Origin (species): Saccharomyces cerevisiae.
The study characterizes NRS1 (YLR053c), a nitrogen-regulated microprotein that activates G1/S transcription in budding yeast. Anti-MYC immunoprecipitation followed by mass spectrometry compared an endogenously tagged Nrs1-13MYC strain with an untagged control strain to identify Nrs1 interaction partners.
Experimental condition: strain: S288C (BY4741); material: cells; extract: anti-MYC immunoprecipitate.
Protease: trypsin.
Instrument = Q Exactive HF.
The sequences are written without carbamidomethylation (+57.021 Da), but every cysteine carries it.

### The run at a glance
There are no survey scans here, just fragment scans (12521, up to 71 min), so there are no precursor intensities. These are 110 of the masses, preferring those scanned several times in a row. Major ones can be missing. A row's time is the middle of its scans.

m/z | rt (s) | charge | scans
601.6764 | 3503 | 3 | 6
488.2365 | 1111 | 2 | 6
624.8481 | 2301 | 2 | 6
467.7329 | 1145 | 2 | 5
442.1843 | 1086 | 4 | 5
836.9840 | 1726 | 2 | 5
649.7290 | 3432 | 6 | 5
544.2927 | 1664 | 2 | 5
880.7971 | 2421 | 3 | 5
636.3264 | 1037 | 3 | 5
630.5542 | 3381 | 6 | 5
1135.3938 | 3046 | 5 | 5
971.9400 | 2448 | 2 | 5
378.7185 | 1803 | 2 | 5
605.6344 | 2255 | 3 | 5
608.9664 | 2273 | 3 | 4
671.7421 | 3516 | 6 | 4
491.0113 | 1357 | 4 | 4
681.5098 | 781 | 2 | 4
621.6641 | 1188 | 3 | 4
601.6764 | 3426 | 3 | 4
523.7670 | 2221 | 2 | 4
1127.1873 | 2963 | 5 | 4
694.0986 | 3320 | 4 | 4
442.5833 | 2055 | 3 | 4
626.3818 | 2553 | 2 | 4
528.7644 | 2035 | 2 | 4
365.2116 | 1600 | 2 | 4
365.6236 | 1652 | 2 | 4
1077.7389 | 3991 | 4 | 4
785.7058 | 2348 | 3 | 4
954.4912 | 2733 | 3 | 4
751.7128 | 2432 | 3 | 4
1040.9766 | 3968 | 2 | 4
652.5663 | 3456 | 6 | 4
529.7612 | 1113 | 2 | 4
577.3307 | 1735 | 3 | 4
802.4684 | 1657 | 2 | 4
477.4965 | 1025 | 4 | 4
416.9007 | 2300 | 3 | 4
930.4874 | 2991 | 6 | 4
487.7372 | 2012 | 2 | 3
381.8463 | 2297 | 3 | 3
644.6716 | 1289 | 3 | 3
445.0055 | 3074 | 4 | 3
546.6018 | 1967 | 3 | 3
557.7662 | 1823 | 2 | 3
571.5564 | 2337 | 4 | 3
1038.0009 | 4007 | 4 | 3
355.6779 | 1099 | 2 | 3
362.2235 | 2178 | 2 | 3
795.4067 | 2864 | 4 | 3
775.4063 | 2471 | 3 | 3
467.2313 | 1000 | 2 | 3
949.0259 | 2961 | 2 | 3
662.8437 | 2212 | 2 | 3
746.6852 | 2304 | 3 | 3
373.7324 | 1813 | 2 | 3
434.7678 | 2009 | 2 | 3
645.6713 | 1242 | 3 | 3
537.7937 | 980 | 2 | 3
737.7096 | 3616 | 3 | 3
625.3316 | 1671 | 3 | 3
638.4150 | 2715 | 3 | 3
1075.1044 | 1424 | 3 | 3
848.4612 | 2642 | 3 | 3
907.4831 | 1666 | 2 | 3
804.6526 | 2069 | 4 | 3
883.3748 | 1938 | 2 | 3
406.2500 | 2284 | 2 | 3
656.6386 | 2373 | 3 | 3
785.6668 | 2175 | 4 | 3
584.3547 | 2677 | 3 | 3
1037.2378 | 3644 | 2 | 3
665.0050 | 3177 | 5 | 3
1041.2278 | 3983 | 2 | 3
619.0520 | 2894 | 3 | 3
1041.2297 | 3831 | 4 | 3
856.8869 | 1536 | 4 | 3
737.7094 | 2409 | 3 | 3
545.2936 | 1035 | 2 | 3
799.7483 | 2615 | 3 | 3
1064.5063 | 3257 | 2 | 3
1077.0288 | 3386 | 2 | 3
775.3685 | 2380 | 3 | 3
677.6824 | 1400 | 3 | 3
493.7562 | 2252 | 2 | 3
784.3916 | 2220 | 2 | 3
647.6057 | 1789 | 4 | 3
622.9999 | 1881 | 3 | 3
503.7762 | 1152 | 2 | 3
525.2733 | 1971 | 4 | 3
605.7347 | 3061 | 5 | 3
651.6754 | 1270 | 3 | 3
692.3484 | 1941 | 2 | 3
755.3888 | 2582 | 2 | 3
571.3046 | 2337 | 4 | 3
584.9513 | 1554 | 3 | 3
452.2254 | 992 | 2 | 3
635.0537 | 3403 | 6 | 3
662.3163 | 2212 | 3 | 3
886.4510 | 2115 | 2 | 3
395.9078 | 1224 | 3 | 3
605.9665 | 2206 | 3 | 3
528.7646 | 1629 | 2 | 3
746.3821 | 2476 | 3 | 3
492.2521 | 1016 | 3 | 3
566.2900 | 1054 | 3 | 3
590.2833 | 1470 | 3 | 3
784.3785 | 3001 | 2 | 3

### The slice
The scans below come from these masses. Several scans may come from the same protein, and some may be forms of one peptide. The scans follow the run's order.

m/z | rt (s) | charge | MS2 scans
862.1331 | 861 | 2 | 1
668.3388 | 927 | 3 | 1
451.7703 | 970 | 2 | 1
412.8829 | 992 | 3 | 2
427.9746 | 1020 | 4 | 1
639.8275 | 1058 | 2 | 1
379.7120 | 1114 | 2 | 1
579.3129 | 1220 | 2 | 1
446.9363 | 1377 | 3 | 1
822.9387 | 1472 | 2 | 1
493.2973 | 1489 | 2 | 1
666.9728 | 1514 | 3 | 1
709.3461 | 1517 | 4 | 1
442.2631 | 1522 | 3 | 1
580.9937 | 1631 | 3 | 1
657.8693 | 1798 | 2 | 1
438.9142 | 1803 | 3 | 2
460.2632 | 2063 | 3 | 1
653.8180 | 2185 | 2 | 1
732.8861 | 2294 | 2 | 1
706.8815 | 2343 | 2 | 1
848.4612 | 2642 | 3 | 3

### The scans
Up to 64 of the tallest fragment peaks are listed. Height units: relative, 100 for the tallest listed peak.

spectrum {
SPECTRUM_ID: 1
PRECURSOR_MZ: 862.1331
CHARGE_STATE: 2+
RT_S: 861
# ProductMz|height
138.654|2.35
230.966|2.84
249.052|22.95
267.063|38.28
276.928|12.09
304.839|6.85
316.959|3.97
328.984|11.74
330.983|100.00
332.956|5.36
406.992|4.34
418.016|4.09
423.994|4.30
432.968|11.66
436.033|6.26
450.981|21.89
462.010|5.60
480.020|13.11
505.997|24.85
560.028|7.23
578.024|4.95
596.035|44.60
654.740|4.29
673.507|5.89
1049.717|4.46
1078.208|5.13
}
Proposed peptides: unknown

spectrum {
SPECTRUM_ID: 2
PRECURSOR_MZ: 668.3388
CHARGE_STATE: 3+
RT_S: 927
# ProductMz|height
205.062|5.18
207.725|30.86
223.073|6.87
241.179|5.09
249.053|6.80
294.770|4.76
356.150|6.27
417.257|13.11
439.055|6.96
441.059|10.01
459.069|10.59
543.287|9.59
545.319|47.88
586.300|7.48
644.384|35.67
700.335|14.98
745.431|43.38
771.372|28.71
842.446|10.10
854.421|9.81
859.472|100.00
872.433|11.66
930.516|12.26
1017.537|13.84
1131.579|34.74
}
Proposed peptides: {"KGNNTANATNSANTVQKNR": 0.99}
Annotated peaks:
- y3 +KNR, 417.257
- y4 +Q, 545.319
- y5 +V, 644.384
- y6 +T, 745.431
- y7 +N, 859.472
- y8 +A, 930.516
- y9 +S, 1017.537
- y10 +N, 1131.579
- b6, 586.300
- b7 +N, 700.335
- b8 +A, 771.372
- b9 +T, 872.433
- y7-17, 842.446
- b9-18, 854.421

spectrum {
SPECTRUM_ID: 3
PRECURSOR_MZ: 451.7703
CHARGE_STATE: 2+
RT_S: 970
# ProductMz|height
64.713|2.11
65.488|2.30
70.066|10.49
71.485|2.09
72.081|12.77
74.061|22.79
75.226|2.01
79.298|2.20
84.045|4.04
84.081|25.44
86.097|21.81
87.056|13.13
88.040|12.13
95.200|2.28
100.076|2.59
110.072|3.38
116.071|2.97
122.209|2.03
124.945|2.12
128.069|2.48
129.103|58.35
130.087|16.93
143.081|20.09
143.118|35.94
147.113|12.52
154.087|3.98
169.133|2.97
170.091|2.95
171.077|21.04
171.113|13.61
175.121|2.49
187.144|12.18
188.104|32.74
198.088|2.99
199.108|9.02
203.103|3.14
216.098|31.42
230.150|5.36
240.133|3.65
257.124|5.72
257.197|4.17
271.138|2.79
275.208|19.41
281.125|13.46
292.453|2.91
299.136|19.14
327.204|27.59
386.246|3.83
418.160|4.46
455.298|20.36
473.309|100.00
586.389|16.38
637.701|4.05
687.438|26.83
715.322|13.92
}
Proposed peptides: {"NTTIPTKK": 0.98}
Annotated peaks:
- y1 +K, 147.113
- y2 +K, 275.208
- y4 +PT, 473.309
- y5 +I, 586.389
- y6 +T, 687.438
- b2 +NT, 216.098
- y1-18, 129.103
- y1-17, 130.087
- y2-18, 257.197
- y4-18, 455.298
- b2-18, 198.088
- b3-18, 299.136
- a1, 87.056
- a2, 188.104
- internal PT-28, 171.113
- internal PT, 199.108
- internal TT, 203.103
- internal TK, 230.150
- internal PTK, 327.204
- Imm-P, 70.066
- Imm-T, 74.061
- Imm-K-17, 84.081
- Imm-L/I, 86.097

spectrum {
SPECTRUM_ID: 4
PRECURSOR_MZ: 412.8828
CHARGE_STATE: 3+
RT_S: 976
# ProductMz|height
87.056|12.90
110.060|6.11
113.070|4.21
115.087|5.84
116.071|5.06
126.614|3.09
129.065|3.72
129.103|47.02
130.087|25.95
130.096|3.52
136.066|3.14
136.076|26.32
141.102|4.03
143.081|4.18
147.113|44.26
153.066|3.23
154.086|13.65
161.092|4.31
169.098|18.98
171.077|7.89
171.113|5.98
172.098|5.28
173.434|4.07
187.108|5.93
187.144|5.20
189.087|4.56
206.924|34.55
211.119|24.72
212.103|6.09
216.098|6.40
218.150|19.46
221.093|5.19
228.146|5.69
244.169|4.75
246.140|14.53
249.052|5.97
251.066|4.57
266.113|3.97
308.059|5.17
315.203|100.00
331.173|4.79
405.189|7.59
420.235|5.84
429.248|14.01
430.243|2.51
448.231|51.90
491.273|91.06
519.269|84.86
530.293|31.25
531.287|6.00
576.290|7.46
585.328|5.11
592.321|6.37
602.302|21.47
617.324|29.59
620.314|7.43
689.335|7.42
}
Proposed peptides: {"ARYGATSTNPAK": 0.99}
Annotated peaks:
- y1 +K, 147.113
- y2 +A, 218.150
- y3 +P, 315.203
- y4 +N, 429.248
- y5 +T, 530.293
- y6 +S, 617.324
- b2 +AR, 228.146
- b4 +YG, 448.231
- b5 +A, 519.269
- b6 +T, 620.314
- y1-18, 129.103
- y1-17, 130.087
- b2-17, 211.119
- b6-18, 602.302
- b7-18, 689.335
- a4, 420.235
- a5, 491.273
- a6, 592.321
- internal GA, 129.065
- internal PA-28, 141.102
- internal TS-28, 161.092
- internal PA, 169.098
- internal TS-18, 171.077
- internal TS, 189.087
- internal NP, 212.103
- internal TN, 216.098
- internal YG, 221.093
- Imm-N, 87.056
- Imm-Y, 136.076

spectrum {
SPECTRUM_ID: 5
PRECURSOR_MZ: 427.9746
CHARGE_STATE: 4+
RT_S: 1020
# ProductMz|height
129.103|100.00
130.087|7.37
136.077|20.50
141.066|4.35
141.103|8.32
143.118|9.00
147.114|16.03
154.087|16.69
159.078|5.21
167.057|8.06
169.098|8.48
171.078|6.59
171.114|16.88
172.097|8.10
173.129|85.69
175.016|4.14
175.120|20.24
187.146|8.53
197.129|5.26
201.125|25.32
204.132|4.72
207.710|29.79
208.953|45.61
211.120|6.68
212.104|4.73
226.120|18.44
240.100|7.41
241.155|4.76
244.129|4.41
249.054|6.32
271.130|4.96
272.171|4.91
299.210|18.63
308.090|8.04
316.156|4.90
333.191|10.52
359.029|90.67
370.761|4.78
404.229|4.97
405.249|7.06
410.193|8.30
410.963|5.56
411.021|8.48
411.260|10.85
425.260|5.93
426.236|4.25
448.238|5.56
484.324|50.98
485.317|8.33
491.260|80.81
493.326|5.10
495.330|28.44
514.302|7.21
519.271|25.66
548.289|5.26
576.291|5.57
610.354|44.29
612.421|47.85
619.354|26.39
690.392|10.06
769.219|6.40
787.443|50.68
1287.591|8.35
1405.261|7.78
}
Compared with scan 4, this peptide measures about 472.24 Da heavier. Shared peaks include scan 4's b4 and b5. Moved by the same mass: scan 4's y1 to 619.354 (y6 here), y2 to 690.392 (y7 here), y3 to 787.443 (y8 here).
Proposed peptides: {"ARYGATSTNPAKSASAR": 0.99}
Annotated peaks:
- y1 +R, 175.120
- y3 +SA, 333.191
- y4 +A, 404.229
- y5 +S, 491.260
- y6 +K, 619.354
- y7 +A, 690.392
- y8 +P, 787.443
- b4, 448.238
- b5 +A, 519.271
- b2-17, 211.120
- Imm-Y, 136.077

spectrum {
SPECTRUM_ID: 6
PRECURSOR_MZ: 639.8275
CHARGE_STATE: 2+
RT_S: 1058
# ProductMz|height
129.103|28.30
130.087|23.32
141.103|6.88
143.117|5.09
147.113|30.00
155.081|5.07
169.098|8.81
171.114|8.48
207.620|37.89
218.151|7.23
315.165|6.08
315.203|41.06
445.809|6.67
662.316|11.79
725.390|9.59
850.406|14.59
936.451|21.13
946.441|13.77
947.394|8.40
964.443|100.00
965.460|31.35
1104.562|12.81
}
Relative to scan 4, the neutral mass is about 42.01 Da heavier. Shared peaks include that scan's y1, y2 and y3. Moved by the same mass: that scan's b6 to 662.316.
Proposed peptides: {"[+42.0106]-ARYGATSTNPAK": 0.90}
Annotated peaks:
- y1 +K, 147.113
- y2 +A, 218.151
- y3 +P, 315.203
- b6, 662.316
- b8 +ST, 850.406
- b9 +N, 964.443
- y1-18, 129.103
- y1-17, 130.087
- b9-18, 946.441
- a9, 936.451
- internal PA-28, 141.103
- internal PA, 169.098

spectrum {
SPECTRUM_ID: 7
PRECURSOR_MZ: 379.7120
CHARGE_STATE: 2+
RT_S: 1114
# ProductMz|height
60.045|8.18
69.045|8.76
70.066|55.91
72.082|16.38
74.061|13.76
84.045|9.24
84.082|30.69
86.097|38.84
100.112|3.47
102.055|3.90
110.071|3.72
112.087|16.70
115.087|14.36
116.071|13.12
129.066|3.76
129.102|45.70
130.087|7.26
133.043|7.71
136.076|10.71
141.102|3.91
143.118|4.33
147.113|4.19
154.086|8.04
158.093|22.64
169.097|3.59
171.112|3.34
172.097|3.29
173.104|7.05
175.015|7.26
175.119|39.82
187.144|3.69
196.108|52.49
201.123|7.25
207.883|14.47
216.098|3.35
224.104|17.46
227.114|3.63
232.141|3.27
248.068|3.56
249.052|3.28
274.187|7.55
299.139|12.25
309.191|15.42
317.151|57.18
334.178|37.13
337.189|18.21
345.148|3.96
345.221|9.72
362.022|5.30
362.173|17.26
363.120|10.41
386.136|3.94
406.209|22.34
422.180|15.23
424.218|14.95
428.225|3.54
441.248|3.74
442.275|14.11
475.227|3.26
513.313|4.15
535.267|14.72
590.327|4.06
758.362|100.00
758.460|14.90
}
Proposed peptides: {"TNTPIGR": 0.95}
Annotated peaks:
- y1 +R, 175.119
- y2 +G, 232.141
- y3 +I, 345.221
- y4 +P, 442.275
- b2 +TN, 216.098
- b3 +T, 317.151
- y1-17, 158.093
- b3-18, 299.139
- a1, 74.061
- Imm-P, 70.066
- Imm-L/I, 86.097
- Imm-R-17, 112.087

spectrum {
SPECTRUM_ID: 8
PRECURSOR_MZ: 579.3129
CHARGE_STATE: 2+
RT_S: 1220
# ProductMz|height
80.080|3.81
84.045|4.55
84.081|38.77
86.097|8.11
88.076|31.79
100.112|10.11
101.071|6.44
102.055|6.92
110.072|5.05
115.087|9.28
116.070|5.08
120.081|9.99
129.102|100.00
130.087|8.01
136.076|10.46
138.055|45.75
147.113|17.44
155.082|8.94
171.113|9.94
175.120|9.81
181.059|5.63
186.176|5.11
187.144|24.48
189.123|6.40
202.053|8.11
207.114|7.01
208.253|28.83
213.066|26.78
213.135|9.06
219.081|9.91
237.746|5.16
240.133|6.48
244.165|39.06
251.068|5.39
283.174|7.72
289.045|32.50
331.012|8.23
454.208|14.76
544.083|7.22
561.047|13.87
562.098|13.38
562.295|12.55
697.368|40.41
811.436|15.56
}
Proposed peptides: unknown

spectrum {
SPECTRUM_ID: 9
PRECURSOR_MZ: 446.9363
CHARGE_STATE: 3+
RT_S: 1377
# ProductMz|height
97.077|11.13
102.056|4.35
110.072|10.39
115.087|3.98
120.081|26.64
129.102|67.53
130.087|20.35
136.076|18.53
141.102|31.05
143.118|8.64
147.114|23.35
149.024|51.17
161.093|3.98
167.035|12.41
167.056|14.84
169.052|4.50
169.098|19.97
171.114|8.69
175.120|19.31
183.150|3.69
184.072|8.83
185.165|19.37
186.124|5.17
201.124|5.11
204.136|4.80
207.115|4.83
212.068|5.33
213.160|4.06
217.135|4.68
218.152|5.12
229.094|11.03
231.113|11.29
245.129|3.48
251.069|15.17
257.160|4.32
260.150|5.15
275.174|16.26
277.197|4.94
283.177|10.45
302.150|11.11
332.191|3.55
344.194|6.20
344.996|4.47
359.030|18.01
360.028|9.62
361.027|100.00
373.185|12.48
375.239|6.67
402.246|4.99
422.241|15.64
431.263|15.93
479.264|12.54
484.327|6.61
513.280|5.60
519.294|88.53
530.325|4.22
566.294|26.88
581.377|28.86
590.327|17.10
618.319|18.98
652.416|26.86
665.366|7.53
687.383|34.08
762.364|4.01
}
Proposed peptides: {"APGKKVAPAPFGAK": 0.99}
Annotated peaks:
- y1 +K, 147.114
- y2 +A, 218.152
- y3 +G, 275.174
- y4 +F, 422.241
- y5 +P, 519.294
- y5^2+, 260.150
- y6 +A, 590.327
- y7 +P, 687.383
- y7^2+, 344.194
- b2 +AP, 169.098
- b6, 581.377
- b7 +A, 652.416
- b8^2+ +P, 375.239
- y1-18, 129.102
- y1-17, 130.087
- y2-17, 201.124
- y3-18, 257.160
- b9-17^2+, 402.246
- a2, 141.102
- internal PGK, 283.177
- internal PFG, 302.150
- internal APFG, 373.185
- Imm-F, 120.081

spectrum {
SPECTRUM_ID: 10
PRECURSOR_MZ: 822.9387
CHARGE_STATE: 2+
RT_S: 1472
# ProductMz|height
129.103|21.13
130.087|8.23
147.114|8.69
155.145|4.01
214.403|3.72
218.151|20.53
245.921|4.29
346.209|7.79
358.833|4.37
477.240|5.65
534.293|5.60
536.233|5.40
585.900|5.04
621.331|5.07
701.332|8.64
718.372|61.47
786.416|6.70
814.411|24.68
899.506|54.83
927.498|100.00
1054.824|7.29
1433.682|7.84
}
Proposed peptides: {"GGRTASGNIIPSSTGAAK": 0.90}
Annotated peaks:
- y1 +K, 147.114
- y2 +A, 218.151
- y4 +GA, 346.209
- y6 +ST, 534.293
- y7 +S, 621.331
- y8 +P, 718.372
- b8, 701.332
- b9 +I, 814.411
- b10 +I, 927.498
- y1-18, 129.103
- y1-17, 130.087
- a10, 899.506

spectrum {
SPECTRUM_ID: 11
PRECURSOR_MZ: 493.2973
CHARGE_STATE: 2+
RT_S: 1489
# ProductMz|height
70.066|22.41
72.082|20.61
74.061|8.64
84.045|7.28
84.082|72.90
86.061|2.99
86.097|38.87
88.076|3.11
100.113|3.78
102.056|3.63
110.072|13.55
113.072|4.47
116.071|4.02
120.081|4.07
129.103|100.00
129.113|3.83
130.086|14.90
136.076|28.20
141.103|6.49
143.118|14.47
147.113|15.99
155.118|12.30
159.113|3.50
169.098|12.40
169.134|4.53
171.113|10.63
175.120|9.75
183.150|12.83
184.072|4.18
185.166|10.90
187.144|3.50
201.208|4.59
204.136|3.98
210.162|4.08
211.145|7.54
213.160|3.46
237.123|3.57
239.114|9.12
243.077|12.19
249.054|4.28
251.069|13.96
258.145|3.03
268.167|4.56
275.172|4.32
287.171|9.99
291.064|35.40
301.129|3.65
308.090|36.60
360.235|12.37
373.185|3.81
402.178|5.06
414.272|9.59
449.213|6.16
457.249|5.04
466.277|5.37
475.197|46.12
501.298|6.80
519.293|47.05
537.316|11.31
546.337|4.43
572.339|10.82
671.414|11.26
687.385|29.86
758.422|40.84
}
Compared with scan 9, the neutral mass is about 353.21 Da lighter. Recurring here: that scan's y1, y3, y5 and y7.
Proposed peptides: {"KVAPAPFGAK": 0.99}
Annotated peaks:
- y1 +K, 147.113
- y3 +GA, 275.172
- y5 +PF, 519.293
- y7 +PA, 687.385
- y8 +A, 758.422
- y1-18, 129.103
- y1-17, 130.086
- y3-17, 258.145
- b2-18, 210.162
- b2-17, 211.145
- b6-18, 546.337
- internal VAP, 268.167
- Imm-P, 70.066
- Imm-V, 72.082
- Imm-K-17, 84.082
- Imm-F, 120.081

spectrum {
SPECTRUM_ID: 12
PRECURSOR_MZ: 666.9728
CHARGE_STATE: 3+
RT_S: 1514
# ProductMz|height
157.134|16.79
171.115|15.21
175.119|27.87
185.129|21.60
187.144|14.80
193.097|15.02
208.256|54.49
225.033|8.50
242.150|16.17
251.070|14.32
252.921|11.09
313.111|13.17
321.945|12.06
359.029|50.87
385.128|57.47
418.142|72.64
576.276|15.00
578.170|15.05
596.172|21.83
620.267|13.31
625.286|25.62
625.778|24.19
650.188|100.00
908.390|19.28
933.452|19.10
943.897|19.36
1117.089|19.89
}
Proposed peptides: {"IAGYVMDNRSGGSDASQDR": 0.90}
Annotated peaks:
- y1 +R, 175.119
- y5, 576.276
- y12^2+, 625.286
- b2 +IA, 185.129
- b3 +G, 242.150
- a2, 157.134

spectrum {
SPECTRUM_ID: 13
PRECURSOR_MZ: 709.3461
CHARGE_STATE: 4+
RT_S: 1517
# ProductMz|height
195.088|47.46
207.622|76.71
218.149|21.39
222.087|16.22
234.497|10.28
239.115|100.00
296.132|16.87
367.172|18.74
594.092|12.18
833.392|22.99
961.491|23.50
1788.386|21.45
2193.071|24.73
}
Proposed peptides: {"THGAPTDEVRHVGDMGNVKTDENGVAK": 0.60}
Annotated peaks:
- y2 +AK, 218.149
- y8, 833.392
- y9 +K, 961.491
- b2 +TH, 239.115
- b3 +G, 296.132
- b4 +A, 367.172
- internal HG, 195.088

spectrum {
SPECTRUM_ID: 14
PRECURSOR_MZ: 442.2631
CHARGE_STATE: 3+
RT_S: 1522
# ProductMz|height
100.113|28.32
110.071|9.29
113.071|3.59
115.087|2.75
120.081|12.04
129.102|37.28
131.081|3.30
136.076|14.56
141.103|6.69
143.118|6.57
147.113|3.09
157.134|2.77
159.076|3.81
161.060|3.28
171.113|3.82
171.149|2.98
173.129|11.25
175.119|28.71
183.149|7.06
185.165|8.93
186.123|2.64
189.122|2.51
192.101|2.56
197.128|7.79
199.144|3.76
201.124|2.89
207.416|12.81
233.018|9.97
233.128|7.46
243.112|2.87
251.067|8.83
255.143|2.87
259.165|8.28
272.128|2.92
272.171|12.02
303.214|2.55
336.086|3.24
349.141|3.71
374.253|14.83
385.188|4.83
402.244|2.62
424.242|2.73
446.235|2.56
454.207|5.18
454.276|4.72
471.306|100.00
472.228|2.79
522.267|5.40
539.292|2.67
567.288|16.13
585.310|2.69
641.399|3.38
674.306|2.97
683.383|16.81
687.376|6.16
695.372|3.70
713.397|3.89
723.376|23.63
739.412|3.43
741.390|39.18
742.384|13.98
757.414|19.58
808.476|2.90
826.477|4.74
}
Proposed peptides: {"EGERLVGIPAKR": 0.99}
Annotated peaks:
- y1 +R, 175.119
- y2 +K, 303.214
- y3 +A, 374.253
- y4 +P, 471.306
- b7, 741.390
- y4-17, 454.276
- b4-18, 454.207
- b5-18, 567.288
- b7-18, 723.376
- a2, 159.076
- a7, 713.397
- internal GI-28, 143.118
- internal GI, 171.113

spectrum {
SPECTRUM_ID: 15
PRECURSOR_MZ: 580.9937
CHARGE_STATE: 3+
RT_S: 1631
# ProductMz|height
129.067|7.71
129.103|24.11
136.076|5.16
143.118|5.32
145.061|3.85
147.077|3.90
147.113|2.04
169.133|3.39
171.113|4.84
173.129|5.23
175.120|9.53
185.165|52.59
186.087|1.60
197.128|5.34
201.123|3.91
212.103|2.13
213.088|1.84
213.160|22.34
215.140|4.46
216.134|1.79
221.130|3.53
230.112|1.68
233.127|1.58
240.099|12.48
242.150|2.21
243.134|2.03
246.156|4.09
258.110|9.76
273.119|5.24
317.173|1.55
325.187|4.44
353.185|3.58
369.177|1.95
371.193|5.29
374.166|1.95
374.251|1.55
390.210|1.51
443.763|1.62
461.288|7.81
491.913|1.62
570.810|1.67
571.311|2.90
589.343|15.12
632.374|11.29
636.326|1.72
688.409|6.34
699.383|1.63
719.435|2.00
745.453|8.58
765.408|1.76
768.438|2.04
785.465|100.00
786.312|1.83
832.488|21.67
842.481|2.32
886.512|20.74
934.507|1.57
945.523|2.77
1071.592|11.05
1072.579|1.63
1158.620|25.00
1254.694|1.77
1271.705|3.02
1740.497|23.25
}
Proposed peptides: {"VLEQLSGQTPVQSKAR": 0.99}
Annotated peaks:
- y1 +R, 175.120
- y2 +A, 246.156
- y3 +K, 374.251
- y4 +S, 461.288
- y5 +Q, 589.343
- y6 +V, 688.409
- y7 +P, 785.465
- y8 +T, 886.512
- y8^2+, 443.763
- y10 +GQ, 1071.592
- y11 +S, 1158.620
- y12 +L, 1271.705
- b2 +VL, 213.160
- y7-17, 768.438
- y11-18^2+, 570.810
- y12-17, 1254.694
- a2, 185.165
- internal SG, 145.061
- internal PV-28, 169.133
- internal LS-28, 173.129
- internal GQ, 186.087
- internal PV, 197.128
- internal LS, 201.123
- internal QT-18, 212.103
- internal LE-28, 215.140
- internal SK, 216.134
- internal QT, 230.112
- internal EQ-18, 240.099
- internal QL, 242.150
- internal LE, 243.134
- internal EQ, 258.110
- internal SGQ, 273.119
- internal PVQ, 325.187
- internal LEQ-18, 353.185
- internal LEQ, 371.193
- internal SGQT, 374.166

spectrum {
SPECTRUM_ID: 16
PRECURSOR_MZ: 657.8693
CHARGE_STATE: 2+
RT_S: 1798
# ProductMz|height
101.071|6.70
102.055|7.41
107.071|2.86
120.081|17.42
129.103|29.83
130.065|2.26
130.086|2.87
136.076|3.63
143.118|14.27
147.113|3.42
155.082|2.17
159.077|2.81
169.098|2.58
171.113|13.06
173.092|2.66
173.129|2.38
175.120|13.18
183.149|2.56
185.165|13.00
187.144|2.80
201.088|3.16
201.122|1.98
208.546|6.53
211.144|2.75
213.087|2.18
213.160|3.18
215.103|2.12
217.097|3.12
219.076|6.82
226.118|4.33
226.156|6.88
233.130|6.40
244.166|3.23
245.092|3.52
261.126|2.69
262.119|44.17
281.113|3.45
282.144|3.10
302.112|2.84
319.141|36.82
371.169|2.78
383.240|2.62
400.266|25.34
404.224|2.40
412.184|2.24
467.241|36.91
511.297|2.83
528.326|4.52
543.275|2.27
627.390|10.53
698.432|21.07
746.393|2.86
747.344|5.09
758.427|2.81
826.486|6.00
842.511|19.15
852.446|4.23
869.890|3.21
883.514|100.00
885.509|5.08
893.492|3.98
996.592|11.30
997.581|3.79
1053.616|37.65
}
Proposed peptides: {"NFGIGQAVQPKR": 0.99}
Annotated peaks:
- y1 +R, 175.120
- y3 +PK, 400.266
- y4 +Q, 528.326
- y5 +V, 627.390
- y6 +A, 698.432
- y7 +Q, 826.486
- y8 +G, 883.514
- y9 +I, 996.592
- y10 +G, 1053.616
- b2 +NF, 262.119
- b3 +G, 319.141
- y3-17, 383.240
- y4-17, 511.297
- b2-17, 245.092
- b3-17, 302.112
- internal GI-28, 143.118
- internal GI, 171.113
- internal QP, 226.118
- internal PK, 226.156
- Imm-Q, 101.071
- Imm-F, 120.081

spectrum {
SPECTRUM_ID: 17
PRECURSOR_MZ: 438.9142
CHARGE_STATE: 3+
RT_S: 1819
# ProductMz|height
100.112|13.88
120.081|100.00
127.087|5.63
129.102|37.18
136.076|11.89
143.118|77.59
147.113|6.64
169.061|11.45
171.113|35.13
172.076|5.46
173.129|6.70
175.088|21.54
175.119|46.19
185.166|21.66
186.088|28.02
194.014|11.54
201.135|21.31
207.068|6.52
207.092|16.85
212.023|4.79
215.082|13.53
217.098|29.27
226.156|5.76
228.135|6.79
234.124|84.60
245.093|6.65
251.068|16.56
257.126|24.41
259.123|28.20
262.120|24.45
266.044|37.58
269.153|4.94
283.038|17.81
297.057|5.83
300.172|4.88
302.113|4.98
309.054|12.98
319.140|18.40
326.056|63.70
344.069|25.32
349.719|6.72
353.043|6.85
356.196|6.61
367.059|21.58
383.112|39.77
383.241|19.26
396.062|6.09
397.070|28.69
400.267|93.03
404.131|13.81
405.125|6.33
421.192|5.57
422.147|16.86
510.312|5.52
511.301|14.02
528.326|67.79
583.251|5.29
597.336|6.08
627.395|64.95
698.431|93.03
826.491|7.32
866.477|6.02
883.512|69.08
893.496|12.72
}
Same neutral mass as scan 16, at another charge and at about the same time. Recurring here: scan 16's b3, y1, y3, y4, y5, y6, y7 and y8.
Proposed peptides: {"NFGIGQAVQPKR": 0.99}
Annotated peaks:
- y1 +R, 175.119
- y3 +PK, 400.267
- y4 +Q, 528.326
- y5 +V, 627.395
- y6 +A, 698.431
- y6^2+, 349.719
- y7 +Q, 826.491
- y8 +G, 883.512
- b2 +NF, 262.120
- b3 +G, 319.140
- y3-17, 383.241
- y4-18, 510.312
- y4-17, 511.301
- y8-17, 866.477
- b2-17, 245.093
- b3-17, 302.113
- a2, 234.124
- internal GI-28, 143.118
- internal GI, 171.113
- internal GQ, 186.088
- internal PK, 226.156
- internal VQ, 228.135
- internal GQA, 257.126
- internal GIGQ, 356.196
- Imm-F, 120.081

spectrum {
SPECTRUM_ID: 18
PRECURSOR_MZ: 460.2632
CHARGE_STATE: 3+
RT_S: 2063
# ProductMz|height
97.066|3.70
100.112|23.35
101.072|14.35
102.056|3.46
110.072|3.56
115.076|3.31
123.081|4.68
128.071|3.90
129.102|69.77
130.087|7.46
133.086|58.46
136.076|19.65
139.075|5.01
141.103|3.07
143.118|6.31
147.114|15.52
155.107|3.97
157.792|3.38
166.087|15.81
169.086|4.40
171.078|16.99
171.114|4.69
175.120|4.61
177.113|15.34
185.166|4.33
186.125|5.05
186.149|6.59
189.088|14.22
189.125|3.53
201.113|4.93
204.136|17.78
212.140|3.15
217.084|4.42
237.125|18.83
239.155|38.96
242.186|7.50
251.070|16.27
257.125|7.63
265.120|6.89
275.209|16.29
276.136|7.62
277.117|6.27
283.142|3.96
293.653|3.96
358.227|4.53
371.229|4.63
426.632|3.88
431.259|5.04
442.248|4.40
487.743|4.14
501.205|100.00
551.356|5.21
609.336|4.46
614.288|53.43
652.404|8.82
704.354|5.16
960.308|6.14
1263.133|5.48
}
Proposed peptides: {"DRNDLITYLKK": 0.99}
Annotated peaks:
- y1 +K, 147.114
- y2 +K, 275.209
- y4 +YL, 551.356
- y5 +T, 652.404
- b4, 501.205
- b5 +L, 614.288
- y1-18, 129.102
- y1-17, 130.087
- Imm-Y, 136.076

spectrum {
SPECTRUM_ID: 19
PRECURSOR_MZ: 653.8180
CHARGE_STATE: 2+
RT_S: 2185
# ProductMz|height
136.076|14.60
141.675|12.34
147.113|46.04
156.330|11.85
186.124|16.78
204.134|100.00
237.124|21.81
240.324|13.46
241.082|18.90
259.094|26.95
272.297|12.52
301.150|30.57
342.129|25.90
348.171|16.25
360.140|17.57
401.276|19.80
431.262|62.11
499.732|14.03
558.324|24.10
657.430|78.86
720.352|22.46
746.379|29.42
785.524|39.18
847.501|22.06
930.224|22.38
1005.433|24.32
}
Proposed peptides: none found

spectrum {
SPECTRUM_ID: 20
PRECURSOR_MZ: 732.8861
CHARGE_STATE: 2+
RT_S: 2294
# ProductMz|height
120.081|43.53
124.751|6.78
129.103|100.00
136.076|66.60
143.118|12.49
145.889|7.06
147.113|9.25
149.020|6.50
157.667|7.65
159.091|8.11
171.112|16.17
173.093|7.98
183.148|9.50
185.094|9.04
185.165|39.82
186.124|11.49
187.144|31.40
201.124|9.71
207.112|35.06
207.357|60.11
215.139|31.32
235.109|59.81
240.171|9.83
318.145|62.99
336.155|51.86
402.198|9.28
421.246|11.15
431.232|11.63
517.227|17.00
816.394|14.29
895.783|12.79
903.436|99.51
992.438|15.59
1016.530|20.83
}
Proposed peptides: {"YATLISGKEDGPTI": 0.90}
Annotated peaks:
- y8, 816.394
- y9 +S, 903.436
- y10 +I, 1016.530
- b2 +YA, 235.109
- b3 +T, 336.155
- y2-18, 215.139
- b3-18, 318.145
- b4-18, 431.232
- a2, 207.112
- internal AT, 173.093
- internal GK, 186.124
- internal IS, 201.124
- internal SGKE, 402.198
- Imm-Y, 136.076

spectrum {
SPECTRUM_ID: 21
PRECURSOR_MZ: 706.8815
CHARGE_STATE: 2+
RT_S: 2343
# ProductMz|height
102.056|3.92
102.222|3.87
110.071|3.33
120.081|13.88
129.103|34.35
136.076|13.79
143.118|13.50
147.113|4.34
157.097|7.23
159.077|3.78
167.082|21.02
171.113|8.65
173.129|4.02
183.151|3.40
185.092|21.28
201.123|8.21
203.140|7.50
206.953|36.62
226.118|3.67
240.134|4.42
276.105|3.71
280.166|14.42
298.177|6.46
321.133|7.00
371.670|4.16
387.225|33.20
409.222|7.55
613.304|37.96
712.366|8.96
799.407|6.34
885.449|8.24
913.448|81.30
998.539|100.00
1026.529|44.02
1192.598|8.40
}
Proposed peptides: {"NRNIDVSNLPSLA": 0.99}
Annotated peaks:
- y2 +LA, 203.140
- y4 +PS, 387.225
- b5, 613.304
- b6 +V, 712.366
- b7 +S, 799.407
- b8 +N, 913.448
- b9 +L, 1026.529
- b11-18, 1192.598
- a8, 885.449
- a9, 998.539
- internal LPS-18, 280.166
- internal LPS, 298.177

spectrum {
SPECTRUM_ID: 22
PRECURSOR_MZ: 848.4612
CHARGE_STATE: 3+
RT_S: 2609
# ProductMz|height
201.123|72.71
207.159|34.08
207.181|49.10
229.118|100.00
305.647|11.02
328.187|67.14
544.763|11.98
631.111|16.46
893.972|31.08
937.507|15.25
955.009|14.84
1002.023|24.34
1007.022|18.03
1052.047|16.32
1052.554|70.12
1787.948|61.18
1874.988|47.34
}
Proposed peptides: {"DIVLTQSPASLAVSLGQRATISCR": 0.60}
Annotated peaks:
- y17^2+, 893.972
- y18^2+ +S, 937.507
- y20^2+ +TQ, 1052.047
- b2 +DI, 229.118
- b3 +V, 328.187
- a2, 201.123

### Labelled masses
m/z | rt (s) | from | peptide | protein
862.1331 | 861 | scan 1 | unknown | -
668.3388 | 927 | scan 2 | KGNNTANATNSANTVQKNR | STM1
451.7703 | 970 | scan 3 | NTTIPTKK | SSC1
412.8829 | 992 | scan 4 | ARYGATSTNPAK | RPL17A (or a close relative)
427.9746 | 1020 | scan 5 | ARYGATSTNPAKSASAR | RPL17A (or a close relative)
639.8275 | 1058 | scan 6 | [+42.0106]-ARYGATSTNPAK | RPL17A (or a close relative)
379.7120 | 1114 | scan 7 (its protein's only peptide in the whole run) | TNTPIGR | RPB2 (rests on one peptide)
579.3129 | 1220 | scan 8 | unknown | -
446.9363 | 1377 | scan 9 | APGKKVAPAPFGAK | RPL8B (or a close relative)
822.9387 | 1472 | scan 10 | GGRTASGNIIPSSTGAAK | TDH3 (or a close relative)
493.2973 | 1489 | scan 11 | KVAPAPFGAK | RPL8B (or a close relative)
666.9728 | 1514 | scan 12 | IAGYVMDNRSGGSDASQDR | RNQ1
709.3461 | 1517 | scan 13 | THGAPTDEVRHVGDMGNVKTDENGVAK (uncertain) | SOD1, if the peptide is right
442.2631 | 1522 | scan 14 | EGERLVGIPAKR | SSC1
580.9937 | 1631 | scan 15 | VLEQLSGQTPVQSKAR | RPL11A (or a close relative)
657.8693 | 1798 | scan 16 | NFGIGQAVQPKR | RPL8B (or a close relative)
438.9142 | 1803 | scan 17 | NFGIGQAVQPKR | RPL8B (or a close relative)
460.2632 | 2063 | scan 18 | DRNDLITYLKK | CYC1
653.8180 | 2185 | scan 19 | unknown | -
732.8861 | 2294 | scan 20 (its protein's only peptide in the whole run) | YATLISGKEDGPTI | SRY1 (rests on one peptide)
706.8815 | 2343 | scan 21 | NRNIDVSNLPSLA | STM1
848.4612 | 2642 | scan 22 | DIVLTQSPASLAVSLGQRATISCR (uncertain) | -

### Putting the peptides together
- Scans 2 and 21: 2 peptides of Suppressor protein STM1 (STM1, P39015). These scans cover residues 244-273 of its 273 residues.
- Scans 3 and 14: 2 peptides of Import motor subunit, mitochondrial (SSC1, P0CS90). These scans cover residues 73-84 and 438-445 of its 654 residues.
- Scans 4, 5 and 6: 2 peptides of Large ribosomal subunit protein uL22A (RPL17A, P05740). These scans cover residues 2-18 of its 184 residues. Each could also come from a close relative.
- Scans 9, 11, 16 and 17: 3 peptides of Large ribosomal subunit protein eL8B (RPL8B, P29453). These scans cover residues 2-15 and 33-44 of its 256 residues. Each could also come from a close relative.